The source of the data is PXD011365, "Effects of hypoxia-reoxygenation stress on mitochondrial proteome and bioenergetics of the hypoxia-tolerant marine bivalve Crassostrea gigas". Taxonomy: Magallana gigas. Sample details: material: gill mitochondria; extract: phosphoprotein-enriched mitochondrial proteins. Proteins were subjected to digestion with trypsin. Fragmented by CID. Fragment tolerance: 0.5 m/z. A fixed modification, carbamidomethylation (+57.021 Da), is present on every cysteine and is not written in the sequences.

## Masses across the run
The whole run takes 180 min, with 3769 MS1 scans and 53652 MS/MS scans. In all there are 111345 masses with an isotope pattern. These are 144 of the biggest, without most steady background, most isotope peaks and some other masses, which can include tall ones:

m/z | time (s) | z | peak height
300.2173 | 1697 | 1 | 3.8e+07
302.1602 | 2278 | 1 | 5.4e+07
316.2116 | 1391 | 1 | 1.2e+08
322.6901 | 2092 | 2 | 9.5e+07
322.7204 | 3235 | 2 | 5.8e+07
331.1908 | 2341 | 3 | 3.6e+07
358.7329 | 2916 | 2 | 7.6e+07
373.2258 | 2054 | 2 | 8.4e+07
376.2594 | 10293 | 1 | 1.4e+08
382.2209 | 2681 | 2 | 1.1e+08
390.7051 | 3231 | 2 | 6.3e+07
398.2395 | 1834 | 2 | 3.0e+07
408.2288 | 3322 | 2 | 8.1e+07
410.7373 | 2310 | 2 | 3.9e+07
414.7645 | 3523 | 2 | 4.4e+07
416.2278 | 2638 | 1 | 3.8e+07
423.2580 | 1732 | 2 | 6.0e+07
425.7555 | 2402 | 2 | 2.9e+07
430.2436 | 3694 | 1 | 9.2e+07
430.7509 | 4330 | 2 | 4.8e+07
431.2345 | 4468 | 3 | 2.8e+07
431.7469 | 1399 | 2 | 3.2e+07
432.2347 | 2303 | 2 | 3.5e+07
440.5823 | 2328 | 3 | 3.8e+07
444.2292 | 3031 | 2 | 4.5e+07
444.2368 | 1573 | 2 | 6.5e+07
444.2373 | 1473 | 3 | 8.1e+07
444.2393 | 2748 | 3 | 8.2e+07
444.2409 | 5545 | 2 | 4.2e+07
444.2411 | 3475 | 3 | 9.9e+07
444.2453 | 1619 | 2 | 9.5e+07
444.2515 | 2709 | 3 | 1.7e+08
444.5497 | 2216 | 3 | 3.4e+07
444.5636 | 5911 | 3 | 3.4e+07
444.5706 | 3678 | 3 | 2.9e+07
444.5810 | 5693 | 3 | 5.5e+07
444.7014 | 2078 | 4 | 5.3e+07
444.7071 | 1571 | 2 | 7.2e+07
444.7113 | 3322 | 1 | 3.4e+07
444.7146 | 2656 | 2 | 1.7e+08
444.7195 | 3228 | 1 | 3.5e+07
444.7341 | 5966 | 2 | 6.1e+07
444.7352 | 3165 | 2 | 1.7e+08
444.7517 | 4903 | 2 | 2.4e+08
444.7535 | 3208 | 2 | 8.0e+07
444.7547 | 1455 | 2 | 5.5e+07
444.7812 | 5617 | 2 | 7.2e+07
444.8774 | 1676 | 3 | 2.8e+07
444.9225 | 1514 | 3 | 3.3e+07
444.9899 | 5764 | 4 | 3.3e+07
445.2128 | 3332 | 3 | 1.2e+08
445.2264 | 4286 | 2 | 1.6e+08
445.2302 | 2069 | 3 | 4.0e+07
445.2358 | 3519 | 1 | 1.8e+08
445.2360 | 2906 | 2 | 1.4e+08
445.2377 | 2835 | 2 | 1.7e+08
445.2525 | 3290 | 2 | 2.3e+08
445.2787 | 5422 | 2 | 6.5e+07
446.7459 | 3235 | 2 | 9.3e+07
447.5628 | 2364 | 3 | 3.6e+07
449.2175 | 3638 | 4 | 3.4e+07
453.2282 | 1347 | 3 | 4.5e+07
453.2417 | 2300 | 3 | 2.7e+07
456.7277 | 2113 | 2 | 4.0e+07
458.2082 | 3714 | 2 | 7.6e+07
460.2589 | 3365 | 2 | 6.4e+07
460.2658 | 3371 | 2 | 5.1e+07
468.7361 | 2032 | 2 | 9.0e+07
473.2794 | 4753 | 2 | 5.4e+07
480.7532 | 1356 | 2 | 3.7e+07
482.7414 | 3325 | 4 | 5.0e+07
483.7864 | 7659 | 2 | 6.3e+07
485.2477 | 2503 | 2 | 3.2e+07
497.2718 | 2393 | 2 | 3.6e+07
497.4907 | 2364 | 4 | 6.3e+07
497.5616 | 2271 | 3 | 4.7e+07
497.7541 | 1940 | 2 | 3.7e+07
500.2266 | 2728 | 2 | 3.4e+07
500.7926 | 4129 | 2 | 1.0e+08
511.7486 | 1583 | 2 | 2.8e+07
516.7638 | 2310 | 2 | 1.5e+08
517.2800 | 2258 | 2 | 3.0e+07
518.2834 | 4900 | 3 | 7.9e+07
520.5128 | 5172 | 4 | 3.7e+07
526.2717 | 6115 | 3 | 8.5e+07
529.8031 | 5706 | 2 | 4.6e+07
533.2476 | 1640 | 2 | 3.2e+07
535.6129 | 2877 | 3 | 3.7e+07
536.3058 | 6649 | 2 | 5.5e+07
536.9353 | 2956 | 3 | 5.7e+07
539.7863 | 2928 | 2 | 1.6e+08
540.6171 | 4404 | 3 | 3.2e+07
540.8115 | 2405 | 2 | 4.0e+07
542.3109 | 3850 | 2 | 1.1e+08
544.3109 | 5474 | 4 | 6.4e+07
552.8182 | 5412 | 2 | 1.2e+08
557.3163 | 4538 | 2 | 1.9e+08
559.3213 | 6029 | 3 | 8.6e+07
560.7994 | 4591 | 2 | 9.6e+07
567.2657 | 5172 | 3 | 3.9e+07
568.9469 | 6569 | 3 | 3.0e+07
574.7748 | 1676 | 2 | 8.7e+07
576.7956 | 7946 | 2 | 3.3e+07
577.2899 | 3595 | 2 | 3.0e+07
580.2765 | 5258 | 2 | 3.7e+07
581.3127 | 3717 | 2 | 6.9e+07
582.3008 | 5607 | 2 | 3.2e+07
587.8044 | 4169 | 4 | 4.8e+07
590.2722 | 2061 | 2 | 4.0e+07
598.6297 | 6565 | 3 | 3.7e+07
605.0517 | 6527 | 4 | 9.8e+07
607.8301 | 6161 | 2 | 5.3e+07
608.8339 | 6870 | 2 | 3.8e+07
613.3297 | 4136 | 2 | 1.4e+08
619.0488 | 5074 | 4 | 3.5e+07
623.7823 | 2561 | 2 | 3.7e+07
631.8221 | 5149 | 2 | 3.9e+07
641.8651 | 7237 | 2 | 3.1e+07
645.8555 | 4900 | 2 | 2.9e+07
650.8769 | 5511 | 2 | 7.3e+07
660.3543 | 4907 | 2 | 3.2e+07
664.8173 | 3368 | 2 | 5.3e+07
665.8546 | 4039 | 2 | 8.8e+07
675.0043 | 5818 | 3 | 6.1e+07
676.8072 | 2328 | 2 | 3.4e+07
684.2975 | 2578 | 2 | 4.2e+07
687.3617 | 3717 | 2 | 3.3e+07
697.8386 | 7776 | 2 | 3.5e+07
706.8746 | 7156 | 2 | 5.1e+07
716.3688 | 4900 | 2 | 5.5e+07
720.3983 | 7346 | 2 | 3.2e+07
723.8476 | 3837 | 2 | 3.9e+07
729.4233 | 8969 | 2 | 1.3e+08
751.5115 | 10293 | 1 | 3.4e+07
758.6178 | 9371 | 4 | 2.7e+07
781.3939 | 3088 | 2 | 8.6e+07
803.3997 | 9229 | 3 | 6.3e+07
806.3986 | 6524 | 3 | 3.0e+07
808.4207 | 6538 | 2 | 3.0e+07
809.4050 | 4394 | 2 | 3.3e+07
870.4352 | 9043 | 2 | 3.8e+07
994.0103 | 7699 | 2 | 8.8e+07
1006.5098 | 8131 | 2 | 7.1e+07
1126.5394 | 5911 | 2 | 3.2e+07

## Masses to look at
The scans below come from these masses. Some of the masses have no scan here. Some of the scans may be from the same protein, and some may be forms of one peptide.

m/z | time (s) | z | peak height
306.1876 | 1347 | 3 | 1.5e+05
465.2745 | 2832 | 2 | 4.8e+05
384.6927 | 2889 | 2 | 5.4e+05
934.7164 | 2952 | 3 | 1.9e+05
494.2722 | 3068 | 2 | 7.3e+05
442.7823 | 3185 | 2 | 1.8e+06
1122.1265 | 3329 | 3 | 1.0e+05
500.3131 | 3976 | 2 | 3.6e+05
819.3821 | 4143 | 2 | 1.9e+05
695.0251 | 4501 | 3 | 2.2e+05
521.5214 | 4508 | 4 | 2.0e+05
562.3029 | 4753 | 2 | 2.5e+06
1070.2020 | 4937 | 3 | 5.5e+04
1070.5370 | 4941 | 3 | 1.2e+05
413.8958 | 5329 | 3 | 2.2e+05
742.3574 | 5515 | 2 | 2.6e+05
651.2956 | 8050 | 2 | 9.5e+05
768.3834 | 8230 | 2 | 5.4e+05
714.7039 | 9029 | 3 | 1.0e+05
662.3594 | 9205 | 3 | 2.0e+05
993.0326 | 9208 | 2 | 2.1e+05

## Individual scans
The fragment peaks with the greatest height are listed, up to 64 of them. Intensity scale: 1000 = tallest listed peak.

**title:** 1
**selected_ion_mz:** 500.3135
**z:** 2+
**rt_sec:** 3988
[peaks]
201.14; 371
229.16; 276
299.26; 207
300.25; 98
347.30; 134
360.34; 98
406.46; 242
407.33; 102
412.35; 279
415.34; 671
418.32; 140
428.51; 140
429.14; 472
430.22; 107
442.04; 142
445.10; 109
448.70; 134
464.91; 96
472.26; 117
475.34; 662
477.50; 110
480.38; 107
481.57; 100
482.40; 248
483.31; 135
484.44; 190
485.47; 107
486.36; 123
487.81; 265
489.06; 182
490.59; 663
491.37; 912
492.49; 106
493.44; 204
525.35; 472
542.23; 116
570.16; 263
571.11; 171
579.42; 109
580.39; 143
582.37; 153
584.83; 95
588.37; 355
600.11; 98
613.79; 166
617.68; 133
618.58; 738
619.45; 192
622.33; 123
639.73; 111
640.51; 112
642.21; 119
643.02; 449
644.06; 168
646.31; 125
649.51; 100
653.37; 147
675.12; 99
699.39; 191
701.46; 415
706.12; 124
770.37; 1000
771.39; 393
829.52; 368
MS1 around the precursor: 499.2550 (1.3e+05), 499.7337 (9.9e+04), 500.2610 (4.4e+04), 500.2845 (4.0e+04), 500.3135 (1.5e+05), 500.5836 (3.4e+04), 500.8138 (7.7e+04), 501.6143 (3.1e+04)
Assignments: 299.26 b3; 347.30 y3; 412.35 b4; 415.34 y8^2; 418.32 y4; 464.91 y9^2; 475.34 y5; 491.37 p-H2O^2; 525.35 b5; 582.37 b6; 588.37 y6; 653.37 b7; 701.46 y7; 829.52 y8
Top candidate: AVQLIGASLK (confident, 99%)
From: C2 domain-containing protein (A0A8W8J9N1, Magallana gigas)

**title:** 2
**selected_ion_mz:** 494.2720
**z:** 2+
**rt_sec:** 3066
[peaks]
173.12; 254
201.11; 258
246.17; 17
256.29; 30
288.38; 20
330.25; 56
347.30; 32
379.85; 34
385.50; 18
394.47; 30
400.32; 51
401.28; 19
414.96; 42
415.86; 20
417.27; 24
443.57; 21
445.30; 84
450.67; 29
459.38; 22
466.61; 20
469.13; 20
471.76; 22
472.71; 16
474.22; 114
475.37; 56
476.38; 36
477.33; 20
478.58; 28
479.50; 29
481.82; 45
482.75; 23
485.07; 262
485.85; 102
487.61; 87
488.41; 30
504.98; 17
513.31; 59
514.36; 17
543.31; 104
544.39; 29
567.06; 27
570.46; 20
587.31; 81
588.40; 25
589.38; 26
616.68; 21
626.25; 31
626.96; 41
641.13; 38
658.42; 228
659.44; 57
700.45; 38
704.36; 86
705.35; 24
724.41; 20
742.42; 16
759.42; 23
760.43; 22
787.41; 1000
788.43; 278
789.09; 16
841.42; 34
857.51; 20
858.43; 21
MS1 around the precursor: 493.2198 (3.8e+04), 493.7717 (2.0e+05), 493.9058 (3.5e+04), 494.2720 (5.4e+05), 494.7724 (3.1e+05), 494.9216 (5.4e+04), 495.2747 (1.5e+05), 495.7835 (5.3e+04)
Assignments: 173.12 a2; 201.11 b2; 246.17 y2; 347.30 y3; 445.30 b4; 485.07 p-H2O^2; 543.31 y5; 544.39 y5 13C; 658.42 y6; 659.44 y6 13C; 787.41 y7; 788.43 y7 13C; 841.42 b8
Top candidate: SLEDPVTVK (confident, 99%)
From: Integrin alpha first immunoglubulin-like domain-containing protein (A0A8W8MHK6, Magallana gigas)

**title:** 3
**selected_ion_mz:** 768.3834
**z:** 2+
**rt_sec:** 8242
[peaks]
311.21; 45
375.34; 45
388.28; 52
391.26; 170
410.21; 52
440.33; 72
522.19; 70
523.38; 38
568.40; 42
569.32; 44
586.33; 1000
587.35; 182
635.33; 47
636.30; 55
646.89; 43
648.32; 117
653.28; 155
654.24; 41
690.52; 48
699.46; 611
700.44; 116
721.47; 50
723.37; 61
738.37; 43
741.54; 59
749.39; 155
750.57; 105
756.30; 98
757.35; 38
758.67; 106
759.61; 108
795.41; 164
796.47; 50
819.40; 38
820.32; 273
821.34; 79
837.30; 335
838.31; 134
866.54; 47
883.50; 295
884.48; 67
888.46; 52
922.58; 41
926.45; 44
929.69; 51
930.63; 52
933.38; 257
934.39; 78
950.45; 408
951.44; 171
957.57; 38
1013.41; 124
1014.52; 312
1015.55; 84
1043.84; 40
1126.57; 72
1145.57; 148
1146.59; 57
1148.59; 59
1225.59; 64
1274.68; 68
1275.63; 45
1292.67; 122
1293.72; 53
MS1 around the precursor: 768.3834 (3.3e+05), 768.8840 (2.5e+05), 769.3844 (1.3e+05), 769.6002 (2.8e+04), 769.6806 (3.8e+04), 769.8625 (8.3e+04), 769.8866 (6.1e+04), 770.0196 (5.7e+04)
Assignments: 375.34 y3; 391.26 b3; 522.19 b4; 568.40 y5-H2O; 569.32 y5-NH3; 586.33 y5; 587.35 y5 13C; 635.33 b5-H2O; 636.30 b5-NH3; 646.89 y11^2; 653.28 b5; 654.24 b5 13C; 699.46 y6; 700.44 y6 13C; 738.37 a6; 749.39 b6-NH3; 759.61 p-H2O^2; 819.40 b7-H2O; 820.32 b7-NH3; 821.34 b7-NH3 13C; 837.30 b7; 838.31 b7 13C; 866.54 y8-NH3; 883.50 y8; 884.48 y8 13C; 933.38 b8-NH3; 934.39 b8-NH3 13C; 950.45 b8; 951.44 b8 13C; 1014.52 y9; 1015.55 y9 13C; 1145.57 y10; 1146.59 y10 13C; 1292.67 y11; 1293.72 y11 13C
Top candidate: NEFMMIALPNLDK (confident, 99%)
From: Kynurenine 3-monooxygenase (KMO, A0A8W8HU96, Magallana gigas)

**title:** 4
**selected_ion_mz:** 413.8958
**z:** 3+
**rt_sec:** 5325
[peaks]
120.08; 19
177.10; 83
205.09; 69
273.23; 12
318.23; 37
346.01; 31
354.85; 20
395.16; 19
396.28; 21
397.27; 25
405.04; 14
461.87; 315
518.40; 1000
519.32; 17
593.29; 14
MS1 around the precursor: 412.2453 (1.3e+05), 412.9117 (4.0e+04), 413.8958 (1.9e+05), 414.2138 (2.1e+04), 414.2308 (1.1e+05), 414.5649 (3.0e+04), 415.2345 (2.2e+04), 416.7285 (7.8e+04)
Assignments: 177.10 a2; 205.09 b2; 318.23 b3; 461.87 y7^2; 518.40 y8^2
Top candidate: GFIVDLYEKR (fairly confident, 90%)
From: Kynurenine 3-monooxygenase (KMO, A0A8W8HU96, Magallana gigas)

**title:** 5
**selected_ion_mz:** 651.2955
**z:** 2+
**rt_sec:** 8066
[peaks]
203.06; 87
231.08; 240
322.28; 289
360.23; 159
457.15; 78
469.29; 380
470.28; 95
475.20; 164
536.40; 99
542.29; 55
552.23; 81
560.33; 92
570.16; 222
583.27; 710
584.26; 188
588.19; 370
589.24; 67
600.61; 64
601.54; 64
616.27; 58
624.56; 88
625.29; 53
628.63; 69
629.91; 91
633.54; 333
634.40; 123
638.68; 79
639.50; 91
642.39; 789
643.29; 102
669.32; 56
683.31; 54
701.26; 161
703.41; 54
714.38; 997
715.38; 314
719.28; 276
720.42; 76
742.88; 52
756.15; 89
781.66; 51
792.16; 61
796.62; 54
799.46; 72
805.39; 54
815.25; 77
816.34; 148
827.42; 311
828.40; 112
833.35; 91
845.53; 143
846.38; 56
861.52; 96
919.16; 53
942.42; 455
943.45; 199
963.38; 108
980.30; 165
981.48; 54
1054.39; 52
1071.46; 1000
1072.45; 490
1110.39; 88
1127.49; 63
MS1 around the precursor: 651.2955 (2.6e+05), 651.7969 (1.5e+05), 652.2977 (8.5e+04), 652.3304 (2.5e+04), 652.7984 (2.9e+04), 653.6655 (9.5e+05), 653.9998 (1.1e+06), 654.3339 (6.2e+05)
Assignments: 203.06 a2; 231.08 b2; 322.28 y2; 360.23 b3; 457.15 b4-H2O; 469.29 y3; 470.28 y3 13C; 475.20 b4; 536.40 y8^2; 570.16 b5-H2O; 583.27 y4; 584.26 y4 13C; 588.19 b5; 589.24 b5 13C; 642.39 p-H2O^2; 701.26 b6-H2O; 714.38 y5; 715.38 y5 13C; 719.28 b6; 720.42 b6 13C; 805.39 a7; 815.25 b7-H2O; 816.34 b7-NH3; 827.42 y6; 828.40 y6 13C; 833.35 b7; 942.42 y7; 943.45 y7 13C; 963.38 b8-NH3; 980.30 b8; 981.48 b8 13C; 1054.39 y8-NH3; 1071.46 y8; 1072.45 y8 13C; 1110.39 b9-NH3; 1127.49 b9
Top candidate: TEEDLMNFFR (confident, 99%)
From: Kynurenine 3-monooxygenase (KMO, A0A8W8HU96, Magallana gigas)

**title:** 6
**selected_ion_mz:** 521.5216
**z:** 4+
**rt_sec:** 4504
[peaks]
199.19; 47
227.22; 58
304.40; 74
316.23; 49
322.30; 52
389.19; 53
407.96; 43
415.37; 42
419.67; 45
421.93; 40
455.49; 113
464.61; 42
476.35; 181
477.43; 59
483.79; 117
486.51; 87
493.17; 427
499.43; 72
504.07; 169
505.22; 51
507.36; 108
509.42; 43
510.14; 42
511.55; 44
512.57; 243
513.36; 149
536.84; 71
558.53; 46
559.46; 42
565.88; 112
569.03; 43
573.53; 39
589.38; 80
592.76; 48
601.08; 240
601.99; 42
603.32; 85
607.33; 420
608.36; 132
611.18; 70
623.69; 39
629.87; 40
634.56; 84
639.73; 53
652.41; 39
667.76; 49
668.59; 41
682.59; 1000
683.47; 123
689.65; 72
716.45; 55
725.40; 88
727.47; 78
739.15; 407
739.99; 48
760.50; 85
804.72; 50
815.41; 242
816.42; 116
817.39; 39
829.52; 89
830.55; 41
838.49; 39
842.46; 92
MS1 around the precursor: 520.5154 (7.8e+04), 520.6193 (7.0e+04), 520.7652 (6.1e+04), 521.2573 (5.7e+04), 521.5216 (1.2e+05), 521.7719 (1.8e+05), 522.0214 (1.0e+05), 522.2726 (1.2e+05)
Assignments: 389.19 y3; 455.49 b11^3; 476.35 y4; 477.43 y4 13C; 493.17 b12^3; 565.88 b14^3; 601.08 b10^2; 607.33 y5; 608.36 y5 13C; 682.59 b11^2; 739.15 b12^2
Top candidate: RPILYGKEDQYIMSVDR (fairly confident, 90%)
From: Kynurenine 3-monooxygenase (KMO, A0A8W8HU96, Magallana gigas)

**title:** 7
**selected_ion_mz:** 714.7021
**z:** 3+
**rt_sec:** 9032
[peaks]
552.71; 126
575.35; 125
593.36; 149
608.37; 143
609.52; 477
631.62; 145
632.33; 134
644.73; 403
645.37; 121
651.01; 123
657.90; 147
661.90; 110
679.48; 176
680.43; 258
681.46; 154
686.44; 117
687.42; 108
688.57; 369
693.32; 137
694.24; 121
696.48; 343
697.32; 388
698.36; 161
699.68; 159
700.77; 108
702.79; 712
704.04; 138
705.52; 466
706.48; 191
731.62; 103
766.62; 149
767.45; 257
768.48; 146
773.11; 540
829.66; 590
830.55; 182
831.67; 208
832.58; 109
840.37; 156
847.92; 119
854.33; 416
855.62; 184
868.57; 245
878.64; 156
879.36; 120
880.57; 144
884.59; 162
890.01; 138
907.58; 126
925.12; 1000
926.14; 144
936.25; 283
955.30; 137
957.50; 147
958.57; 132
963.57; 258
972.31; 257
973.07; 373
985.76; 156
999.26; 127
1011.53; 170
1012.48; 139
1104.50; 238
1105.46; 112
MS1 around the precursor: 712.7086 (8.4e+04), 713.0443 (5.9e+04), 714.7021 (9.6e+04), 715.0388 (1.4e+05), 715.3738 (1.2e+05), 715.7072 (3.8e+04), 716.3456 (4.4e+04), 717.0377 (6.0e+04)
Assignments: 552.71 b11^2; 593.36 y5; 609.52 b12^2; 644.73 b13^2; 680.43 y6; 688.57 b14^2; 697.32 y13^2; 767.45 y7; 768.48 y7 13C; 854.33 y8; 868.57 b18^2; 925.12 b19^2; 1104.50 b11; 1105.46 b11 13C
Top candidate: VVGGSDFSELILASSSEGIFK (confident, 99%)
From: Integrin alpha first immunoglubulin-like domain-containing protein (A0A8W8MHK6, Magallana gigas)

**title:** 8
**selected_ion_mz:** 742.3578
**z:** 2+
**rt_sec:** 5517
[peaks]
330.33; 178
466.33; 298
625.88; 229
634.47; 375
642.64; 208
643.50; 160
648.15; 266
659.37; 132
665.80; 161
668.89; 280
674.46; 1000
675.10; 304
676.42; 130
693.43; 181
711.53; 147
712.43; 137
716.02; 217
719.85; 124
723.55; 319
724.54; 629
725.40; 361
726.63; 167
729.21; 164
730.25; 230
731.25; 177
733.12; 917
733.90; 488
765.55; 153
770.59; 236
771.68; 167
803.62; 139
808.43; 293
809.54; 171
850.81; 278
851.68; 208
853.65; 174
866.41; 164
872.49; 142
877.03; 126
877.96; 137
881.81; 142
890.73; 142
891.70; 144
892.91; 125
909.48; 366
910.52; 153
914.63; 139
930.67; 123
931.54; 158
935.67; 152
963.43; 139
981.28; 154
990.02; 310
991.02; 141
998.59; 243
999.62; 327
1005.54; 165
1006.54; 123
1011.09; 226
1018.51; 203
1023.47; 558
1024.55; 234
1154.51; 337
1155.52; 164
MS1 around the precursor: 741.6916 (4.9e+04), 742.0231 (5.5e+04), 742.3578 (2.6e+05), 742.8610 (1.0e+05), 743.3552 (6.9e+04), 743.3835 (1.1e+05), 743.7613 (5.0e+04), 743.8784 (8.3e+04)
Assignments: 466.33 y4; 634.47 y11^2; 659.37 b6-NH3; 676.42 y6-NH3 or b6; 693.43 y6; 733.12 p-H2O^2; 808.43 y7; 809.54 y7 13C; 909.48 y8; 910.52 y8 13C; 1005.54 y9-H2O; 1018.51 b9; 1023.47 y9; 1024.55 y9 13C; 1154.51 y10; 1155.52 y10 13C
Top candidate: TDIMNTDNITFAK (confident, 99%)
From: PRORP domain-containing protein (A0A8W8I1F3, Magallana gigas)

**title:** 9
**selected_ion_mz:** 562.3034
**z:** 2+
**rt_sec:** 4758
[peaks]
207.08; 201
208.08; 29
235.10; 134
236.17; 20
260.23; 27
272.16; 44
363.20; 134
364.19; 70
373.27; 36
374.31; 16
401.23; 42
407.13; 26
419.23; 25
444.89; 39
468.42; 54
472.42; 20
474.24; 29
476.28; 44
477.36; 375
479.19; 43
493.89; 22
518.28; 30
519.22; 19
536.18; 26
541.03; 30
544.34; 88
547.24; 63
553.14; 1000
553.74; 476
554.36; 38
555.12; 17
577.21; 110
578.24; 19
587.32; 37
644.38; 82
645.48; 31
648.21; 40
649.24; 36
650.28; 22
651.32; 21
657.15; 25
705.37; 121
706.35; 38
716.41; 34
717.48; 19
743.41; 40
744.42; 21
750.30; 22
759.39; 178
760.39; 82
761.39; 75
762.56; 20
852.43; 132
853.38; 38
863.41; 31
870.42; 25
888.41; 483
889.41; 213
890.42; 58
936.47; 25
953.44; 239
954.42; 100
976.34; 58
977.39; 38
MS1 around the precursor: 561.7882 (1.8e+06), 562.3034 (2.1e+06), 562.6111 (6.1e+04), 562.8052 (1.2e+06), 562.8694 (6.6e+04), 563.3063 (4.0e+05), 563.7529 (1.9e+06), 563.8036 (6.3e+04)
Assignments: 272.16 b3; 363.20 y3; 401.23 b4-H2O; 419.23 b4; 476.28 y4; 477.36 y8^2; 547.24 b5; 553.14 p-H2O^2; 577.21 y5; 578.24 y5 13C; 705.37 y6; 706.35 y6 13C; 743.41 b7-H2O; 761.39 b7; 762.56 b7 13C; 852.43 y7; 853.38 y7 13C; 936.47 y8-NH3; 953.44 y8; 954.42 y8 13C
Top candidate: GITFQTLTDK (confident, 99%)
From: Kynurenine 3-monooxygenase (KMO, A0A8W8HU96, Magallana gigas)

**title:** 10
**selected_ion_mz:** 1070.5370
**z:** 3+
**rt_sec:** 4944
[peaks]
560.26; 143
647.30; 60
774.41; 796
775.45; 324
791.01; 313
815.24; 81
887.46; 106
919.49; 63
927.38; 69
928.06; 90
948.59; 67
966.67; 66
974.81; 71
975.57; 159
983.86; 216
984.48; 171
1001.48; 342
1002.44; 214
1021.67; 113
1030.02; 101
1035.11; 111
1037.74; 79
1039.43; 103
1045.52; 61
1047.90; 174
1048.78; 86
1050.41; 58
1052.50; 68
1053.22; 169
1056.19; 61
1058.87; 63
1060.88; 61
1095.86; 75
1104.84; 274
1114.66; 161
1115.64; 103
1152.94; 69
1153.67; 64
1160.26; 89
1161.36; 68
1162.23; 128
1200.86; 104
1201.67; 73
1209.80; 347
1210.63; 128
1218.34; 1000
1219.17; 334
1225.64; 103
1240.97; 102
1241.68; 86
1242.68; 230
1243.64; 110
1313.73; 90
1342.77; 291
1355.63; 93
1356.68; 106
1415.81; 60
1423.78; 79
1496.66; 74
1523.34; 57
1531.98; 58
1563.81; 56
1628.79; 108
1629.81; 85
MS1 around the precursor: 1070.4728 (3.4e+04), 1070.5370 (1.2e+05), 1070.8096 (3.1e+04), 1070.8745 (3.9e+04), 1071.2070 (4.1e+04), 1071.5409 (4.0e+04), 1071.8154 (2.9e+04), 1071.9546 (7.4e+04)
Assignments: 774.41 y7; 775.45 y7 13C; 791.01 y14^2; 815.24 b17^2; 887.46 y8; 927.38 b19^2; 948.59 y17^2; 983.86 b20^2; 1001.48 y9; 1002.44 y9 13C; 1047.90 b21^2; 1104.84 b22^2; 1114.66 y10; 1115.64 y10 13C; 1218.34 b24^2; 1225.64 y11-NH3; 1242.68 y11; 1243.64 y11 13C; 1313.73 b14; 1355.63 y12 or y25^2; 1496.66 b16-H2O; 1531.98 b30^2; 1563.81 y14-NH3; 1628.79 b17; 1629.81 b17 13C
Top candidate: AVSNAGGQVSHGTFSNNPQIQINIPSEQSVK via the M+1 peak (fairly confident, 85%)
From: Calpain catalytic domain-containing protein (A0A8W8M7G9, Magallana gigas)

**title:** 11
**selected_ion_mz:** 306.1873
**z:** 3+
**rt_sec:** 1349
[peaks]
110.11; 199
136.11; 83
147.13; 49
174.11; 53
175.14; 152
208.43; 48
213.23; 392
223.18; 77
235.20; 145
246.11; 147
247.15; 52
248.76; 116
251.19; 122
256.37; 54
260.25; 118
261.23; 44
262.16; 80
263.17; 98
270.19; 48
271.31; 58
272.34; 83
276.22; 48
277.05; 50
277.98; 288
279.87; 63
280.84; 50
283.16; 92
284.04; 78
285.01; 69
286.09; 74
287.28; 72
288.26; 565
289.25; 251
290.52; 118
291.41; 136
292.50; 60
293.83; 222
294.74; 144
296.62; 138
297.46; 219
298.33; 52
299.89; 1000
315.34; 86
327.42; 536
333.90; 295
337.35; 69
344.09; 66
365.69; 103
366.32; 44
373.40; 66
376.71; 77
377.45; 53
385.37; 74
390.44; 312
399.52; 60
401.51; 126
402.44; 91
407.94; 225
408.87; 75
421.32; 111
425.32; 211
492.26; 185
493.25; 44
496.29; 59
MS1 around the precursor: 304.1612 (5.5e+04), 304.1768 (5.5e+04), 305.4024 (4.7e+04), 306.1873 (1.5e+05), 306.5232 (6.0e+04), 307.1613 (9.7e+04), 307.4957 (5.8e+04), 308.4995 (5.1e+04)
Assignments: 110.11 immonium H; 175.14 y1; 213.23 y3^2; 248.76 y4^2; 251.19 b2; 270.19 y2-H2O; 288.26 y2; 315.34 b6^2; 333.90 y6^2; 390.44 y7^2; 421.32 b4; 425.32 y3; 492.26 b5; 493.25 b5 13C; 496.29 y4
Top candidate: HLGLAHIR (confident, 99%)
From: NIF3-like protein 1 (A0A8W8K2Y1, Magallana gigas)

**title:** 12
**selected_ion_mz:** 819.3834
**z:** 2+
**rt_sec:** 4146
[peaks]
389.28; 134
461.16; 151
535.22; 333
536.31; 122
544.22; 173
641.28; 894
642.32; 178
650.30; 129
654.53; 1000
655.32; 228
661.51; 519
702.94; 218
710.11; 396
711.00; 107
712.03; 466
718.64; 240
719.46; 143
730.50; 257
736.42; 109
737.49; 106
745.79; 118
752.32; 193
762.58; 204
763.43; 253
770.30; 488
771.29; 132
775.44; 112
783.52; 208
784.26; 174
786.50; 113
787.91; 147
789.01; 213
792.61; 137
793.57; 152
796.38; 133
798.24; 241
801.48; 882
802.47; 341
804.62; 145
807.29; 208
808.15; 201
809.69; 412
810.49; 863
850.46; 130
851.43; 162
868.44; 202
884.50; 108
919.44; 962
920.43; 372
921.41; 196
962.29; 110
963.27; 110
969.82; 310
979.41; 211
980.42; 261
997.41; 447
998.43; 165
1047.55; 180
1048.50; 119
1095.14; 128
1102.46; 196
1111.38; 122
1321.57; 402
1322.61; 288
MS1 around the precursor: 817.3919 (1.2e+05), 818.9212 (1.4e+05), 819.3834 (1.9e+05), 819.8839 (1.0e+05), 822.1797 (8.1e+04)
Assignments: 544.22 y4; 641.28 y5 or b6; 661.51 y11^2; 712.03 y12^2; 770.30 y6; 771.29 y6 13C; 810.49 p-H2O^2; 850.46 b8-H2O; 851.43 b8-NH3; 868.44 b8; 979.41 b9-H2O or y8-H2O; 980.42 b9-NH3 or y8-NH3; 997.41 y8; 998.43 y8 13C; 1111.38 y9; 1321.57 y11; 1322.61 y11 13C
Top candidate: SQTPLNNIEPHQME (confident, 99%)
From: Calpain catalytic domain-containing protein (A0A8W8M7G9, Magallana gigas)

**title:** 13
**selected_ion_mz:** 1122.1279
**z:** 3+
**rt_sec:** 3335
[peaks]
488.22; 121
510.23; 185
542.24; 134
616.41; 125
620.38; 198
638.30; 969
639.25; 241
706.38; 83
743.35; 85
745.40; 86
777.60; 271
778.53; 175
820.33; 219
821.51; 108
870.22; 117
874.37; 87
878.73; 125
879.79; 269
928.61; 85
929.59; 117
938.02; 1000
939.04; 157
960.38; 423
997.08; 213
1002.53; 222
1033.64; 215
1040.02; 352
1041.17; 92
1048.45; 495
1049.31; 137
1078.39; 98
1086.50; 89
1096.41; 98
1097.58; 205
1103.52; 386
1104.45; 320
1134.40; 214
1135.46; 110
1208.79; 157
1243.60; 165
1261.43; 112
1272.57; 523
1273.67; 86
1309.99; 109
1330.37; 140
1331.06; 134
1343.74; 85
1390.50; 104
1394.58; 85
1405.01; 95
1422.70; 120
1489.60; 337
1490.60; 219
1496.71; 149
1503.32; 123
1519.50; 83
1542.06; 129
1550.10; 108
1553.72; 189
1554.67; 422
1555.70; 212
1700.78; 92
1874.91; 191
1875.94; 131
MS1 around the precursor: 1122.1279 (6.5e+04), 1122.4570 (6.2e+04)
Assignments: none made
Top candidate: unassigned

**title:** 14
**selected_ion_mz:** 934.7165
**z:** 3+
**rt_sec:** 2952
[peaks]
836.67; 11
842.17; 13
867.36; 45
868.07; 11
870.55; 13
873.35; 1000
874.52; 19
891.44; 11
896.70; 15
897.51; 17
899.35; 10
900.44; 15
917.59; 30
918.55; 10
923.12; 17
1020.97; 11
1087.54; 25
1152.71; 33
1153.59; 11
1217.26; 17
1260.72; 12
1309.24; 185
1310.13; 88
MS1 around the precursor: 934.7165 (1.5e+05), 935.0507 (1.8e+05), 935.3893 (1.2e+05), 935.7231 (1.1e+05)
Assignments: 873.35 y22^3; 1152.71 y19^2; 1309.24 y22^2
Top candidate: NAPSEMDEQEEQEHEQNEEDISGK (fairly confident, 90%)
From: Calpain catalytic domain-containing protein (A0A8W8M7G9, Magallana gigas)

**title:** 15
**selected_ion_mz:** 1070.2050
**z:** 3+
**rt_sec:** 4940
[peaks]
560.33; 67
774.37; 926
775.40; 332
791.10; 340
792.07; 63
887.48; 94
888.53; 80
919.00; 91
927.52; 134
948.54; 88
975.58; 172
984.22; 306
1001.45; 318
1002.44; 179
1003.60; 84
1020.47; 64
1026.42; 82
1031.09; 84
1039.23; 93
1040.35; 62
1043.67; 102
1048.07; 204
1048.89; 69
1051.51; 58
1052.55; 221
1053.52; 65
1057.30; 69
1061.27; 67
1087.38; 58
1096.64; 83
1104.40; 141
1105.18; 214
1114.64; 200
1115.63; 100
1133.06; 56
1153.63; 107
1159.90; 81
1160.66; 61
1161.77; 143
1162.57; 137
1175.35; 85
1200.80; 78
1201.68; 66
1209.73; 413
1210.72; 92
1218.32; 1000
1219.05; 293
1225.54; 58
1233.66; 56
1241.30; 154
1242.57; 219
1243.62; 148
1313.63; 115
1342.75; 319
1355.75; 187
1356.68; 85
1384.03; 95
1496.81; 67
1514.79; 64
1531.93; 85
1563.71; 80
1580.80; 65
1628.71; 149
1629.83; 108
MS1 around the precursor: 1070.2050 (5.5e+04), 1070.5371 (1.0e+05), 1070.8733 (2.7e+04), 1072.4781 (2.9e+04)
Assignments: 774.37 y7; 775.40 y7 13C; 791.10 y14^2; 887.48 y8; 927.52 b19^2; 948.54 y17^2; 984.22 b20^2; 1001.45 y9; 1002.44 y9 13C; 1048.07 b21^2; 1104.40 b22^2; 1114.64 y10; 1115.63 y10 13C; 1161.77 b23^2; 1218.32 b24^2; 1225.54 y11-NH3; 1242.57 y11; 1243.62 y11 13C; 1313.63 b14; 1355.75 y12; 1356.68 y12 13C; 1384.03 y26^2; 1514.79 b16; 1531.93 b30^2; 1580.80 y14; 1628.71 b17; 1629.83 b17 13C
Top candidate: AVSNAGGQVSHGTFSNNPQIQINIPSEQSVK (fairly confident, 90%)
From: Calpain catalytic domain-containing protein (A0A8W8M7G9, Magallana gigas)

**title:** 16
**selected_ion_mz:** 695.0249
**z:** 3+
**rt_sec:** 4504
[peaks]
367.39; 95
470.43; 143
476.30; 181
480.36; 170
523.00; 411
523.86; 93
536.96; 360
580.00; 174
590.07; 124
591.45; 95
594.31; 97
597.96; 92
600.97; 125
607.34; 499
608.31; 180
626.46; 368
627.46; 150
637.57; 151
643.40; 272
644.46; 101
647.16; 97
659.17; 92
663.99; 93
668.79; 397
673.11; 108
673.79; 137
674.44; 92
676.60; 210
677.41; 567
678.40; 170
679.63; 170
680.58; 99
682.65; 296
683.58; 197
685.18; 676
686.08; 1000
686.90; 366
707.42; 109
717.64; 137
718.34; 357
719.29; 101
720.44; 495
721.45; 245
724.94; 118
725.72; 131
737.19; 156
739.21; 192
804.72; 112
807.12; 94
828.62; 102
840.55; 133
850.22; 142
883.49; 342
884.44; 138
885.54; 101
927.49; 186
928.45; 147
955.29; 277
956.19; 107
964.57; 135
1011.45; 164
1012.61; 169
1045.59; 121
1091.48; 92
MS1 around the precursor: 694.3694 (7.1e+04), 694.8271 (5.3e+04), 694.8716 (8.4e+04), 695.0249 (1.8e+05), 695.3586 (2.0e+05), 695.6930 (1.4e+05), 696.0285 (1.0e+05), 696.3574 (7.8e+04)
The same neutral mass as scan 6, at another charge and at about the same time. Recurring here: that scan's b10^2, b11^2, b12^2, y4 and y5.
Assignments: 470.43 b8-H2O^2; 476.30 y4; 480.36 b4; 536.96 b9^2; 600.97 b10^2; 607.34 y5; 608.31 y5 13C; 626.46 b5-NH3; 627.46 b5-NH3 13C; 643.40 b5; 644.46 b5 13C; 682.65 b11^2; 720.44 y6; 721.45 y6 13C; 739.21 b12^2; 804.72 b13^2; 828.62 b7; 883.49 y7; 884.44 y7 13C; 955.29 b16^2 or y16-H2O^2; 1011.45 y8
Top candidate: RPILYGKEDQYIMSVDR (confident, 99%)
From: Kynurenine 3-monooxygenase (KMO, A0A8W8HU96, Magallana gigas)

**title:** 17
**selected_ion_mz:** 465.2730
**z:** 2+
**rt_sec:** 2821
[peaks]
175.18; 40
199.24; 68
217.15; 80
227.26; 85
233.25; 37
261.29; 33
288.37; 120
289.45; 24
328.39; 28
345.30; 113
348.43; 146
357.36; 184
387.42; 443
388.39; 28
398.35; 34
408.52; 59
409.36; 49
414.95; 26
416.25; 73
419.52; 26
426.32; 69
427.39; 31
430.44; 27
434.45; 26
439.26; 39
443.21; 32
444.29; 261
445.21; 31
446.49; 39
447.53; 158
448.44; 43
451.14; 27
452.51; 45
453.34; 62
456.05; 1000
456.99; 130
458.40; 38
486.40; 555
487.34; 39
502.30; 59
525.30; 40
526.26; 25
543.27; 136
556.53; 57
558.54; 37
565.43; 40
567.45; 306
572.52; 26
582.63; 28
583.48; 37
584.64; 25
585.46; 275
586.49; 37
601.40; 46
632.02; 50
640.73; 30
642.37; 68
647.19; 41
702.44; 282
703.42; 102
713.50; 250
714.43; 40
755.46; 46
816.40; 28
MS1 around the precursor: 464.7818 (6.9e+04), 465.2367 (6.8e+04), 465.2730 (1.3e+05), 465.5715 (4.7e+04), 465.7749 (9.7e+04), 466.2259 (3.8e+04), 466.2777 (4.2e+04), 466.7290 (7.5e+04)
Assignments: 175.18 y1; 217.15 b2; 288.37 y2; 345.30 b3; 357.36 y6^2; 387.42 y3; 388.39 y3 13C; 416.25 a4; 426.32 b4-H2O; 444.29 b4; 445.21 b4 13C; 456.05 p-H2O^2; 486.40 y4; 487.34 y4 13C; 525.30 b5-H2O; 543.27 b5; 585.46 y5; 586.49 y5 13C; 642.37 b6; 713.50 y6; 714.43 y6 13C; 755.46 b7
Top candidate: TDQVVVLR (confident, 99%)
From: Integrin alpha first immunoglubulin-like domain-containing protein (A0A8W8MHK6, Magallana gigas)

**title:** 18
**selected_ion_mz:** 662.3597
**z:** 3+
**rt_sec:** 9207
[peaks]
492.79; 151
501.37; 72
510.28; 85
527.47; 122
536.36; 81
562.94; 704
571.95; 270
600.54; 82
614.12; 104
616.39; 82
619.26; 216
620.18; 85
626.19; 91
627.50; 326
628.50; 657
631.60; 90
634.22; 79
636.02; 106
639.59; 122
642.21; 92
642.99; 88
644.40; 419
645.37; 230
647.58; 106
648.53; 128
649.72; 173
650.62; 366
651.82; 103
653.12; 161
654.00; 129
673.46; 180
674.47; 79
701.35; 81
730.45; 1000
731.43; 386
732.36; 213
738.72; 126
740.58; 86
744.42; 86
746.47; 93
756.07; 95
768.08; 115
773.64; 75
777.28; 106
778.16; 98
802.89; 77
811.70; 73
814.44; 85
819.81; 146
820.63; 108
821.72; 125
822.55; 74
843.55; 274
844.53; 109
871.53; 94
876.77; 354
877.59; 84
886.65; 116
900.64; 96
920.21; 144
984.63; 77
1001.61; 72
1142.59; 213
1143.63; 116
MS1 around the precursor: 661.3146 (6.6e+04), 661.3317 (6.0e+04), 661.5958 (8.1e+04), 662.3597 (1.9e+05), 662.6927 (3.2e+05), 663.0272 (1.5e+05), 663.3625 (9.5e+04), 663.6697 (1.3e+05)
Assignments: 501.37 y9^2; 510.28 y4; 527.47 b11-H2O^2; 536.36 b11^2; 562.94 b12-H2O^2; 571.95 b12^2; 616.39 a6; 628.50 b13^2; 644.40 b6; 645.37 b6 13C; 673.46 y5; 674.47 y5 13C; 701.35 b7; 730.45 y6; 731.43 y6 13C; 738.72 b15^2; 814.44 b8; 843.55 y7; 844.53 y7 13C; 871.53 b9; 876.77 b17^2; 920.21 b18^2; 984.63 b10; 1001.61 y9; 1142.59 b12; 1143.63 b12 13C
Top candidate: ITSNDIGLGISALGYYLSK (confident, 99%)
From: Integrin alpha first immunoglubulin-like domain-containing protein (A0A8W8MHK6, Magallana gigas)

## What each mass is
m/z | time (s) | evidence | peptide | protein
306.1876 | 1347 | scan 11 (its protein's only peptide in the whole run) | HLGLAHIR | NIF3-like protein 1 (A0A8W8K2Y1) (rests on one peptide)
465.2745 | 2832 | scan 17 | TDQVVVLR | Integrin alpha first immunoglubulin-like domain-containing protein (A0A8W8MHK6)
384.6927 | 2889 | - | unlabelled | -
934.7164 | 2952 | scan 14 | NAPSEMDEQEEQEHEQNEEDISGK | Calpain catalytic domain-containing protein (A0A8W8M7G9)
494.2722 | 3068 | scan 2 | SLEDPVTVK | Integrin alpha first immunoglubulin-like domain-containing protein (A0A8W8MHK6)
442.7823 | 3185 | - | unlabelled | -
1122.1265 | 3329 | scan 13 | unlabelled | -
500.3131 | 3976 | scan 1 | AVQLIGASLK | C2 domain-containing protein (A0A8W8J9N1)
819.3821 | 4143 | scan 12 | SQTPLNNIEPHQME | Calpain catalytic domain-containing protein (A0A8W8M7G9)
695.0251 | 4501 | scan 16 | RPILYGKEDQYIMSVDR | KMO
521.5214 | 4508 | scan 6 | RPILYGKEDQYIMSVDR | KMO
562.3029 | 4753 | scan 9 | GITFQTLTDK | KMO
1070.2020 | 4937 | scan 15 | AVSNAGGQVSHGTFSNNPQIQINIPSEQSVK | Calpain catalytic domain-containing protein (A0A8W8M7G9)
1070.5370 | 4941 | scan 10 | AVSNAGGQVSHGTFSNNPQIQINIPSEQSVK via the M+1 peak | Calpain catalytic domain-containing protein (A0A8W8M7G9)
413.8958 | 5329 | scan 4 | GFIVDLYEKR | KMO
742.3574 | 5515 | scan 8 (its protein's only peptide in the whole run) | TDIMNTDNITFAK | PRORP domain-containing protein (A0A8W8I1F3) (rests on one peptide)
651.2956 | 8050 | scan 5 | TEEDLMNFFR | KMO
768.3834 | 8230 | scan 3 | NEFMMIALPNLDK | KMO
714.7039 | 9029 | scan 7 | VVGGSDFSELILASSSEGIFK | Integrin alpha first immunoglubulin-like domain-containing protein (A0A8W8MHK6)
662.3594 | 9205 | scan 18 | ITSNDIGLGISALGYYLSK | Integrin alpha first immunoglubulin-like domain-containing protein (A0A8W8MHK6)
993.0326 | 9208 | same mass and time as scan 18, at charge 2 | ITSNDIGLGISALGYYLSK | Integrin alpha first immunoglubulin-like domain-containing protein (A0A8W8MHK6)

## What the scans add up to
- Scans 2, 7, 17 and 18: 4 peptides of Integrin alpha first immunoglubulin-like domain-containing protein (A0A8W8MHK6, Magallana gigas). These scans cover residues 423-441, 461-468, 585-593 and 773-793 of its 1059 residues.
- Scans 3, 4, 5, 6, 9 and 16: 5 peptides of Kynurenine 3-monooxygenase (KMO, A0A8W8HU96, Magallana gigas). These scans cover residues 28-37, 92-108, 217-229, 247-256 and 447-456 of its 469 residues.
- Scans 10, 12, 14 and 15: 3 peptides of Calpain catalytic domain-containing protein (A0A8W8M7G9, Magallana gigas). These scans cover residues 186-209, 753-783 and 872-885 of its 885 residues.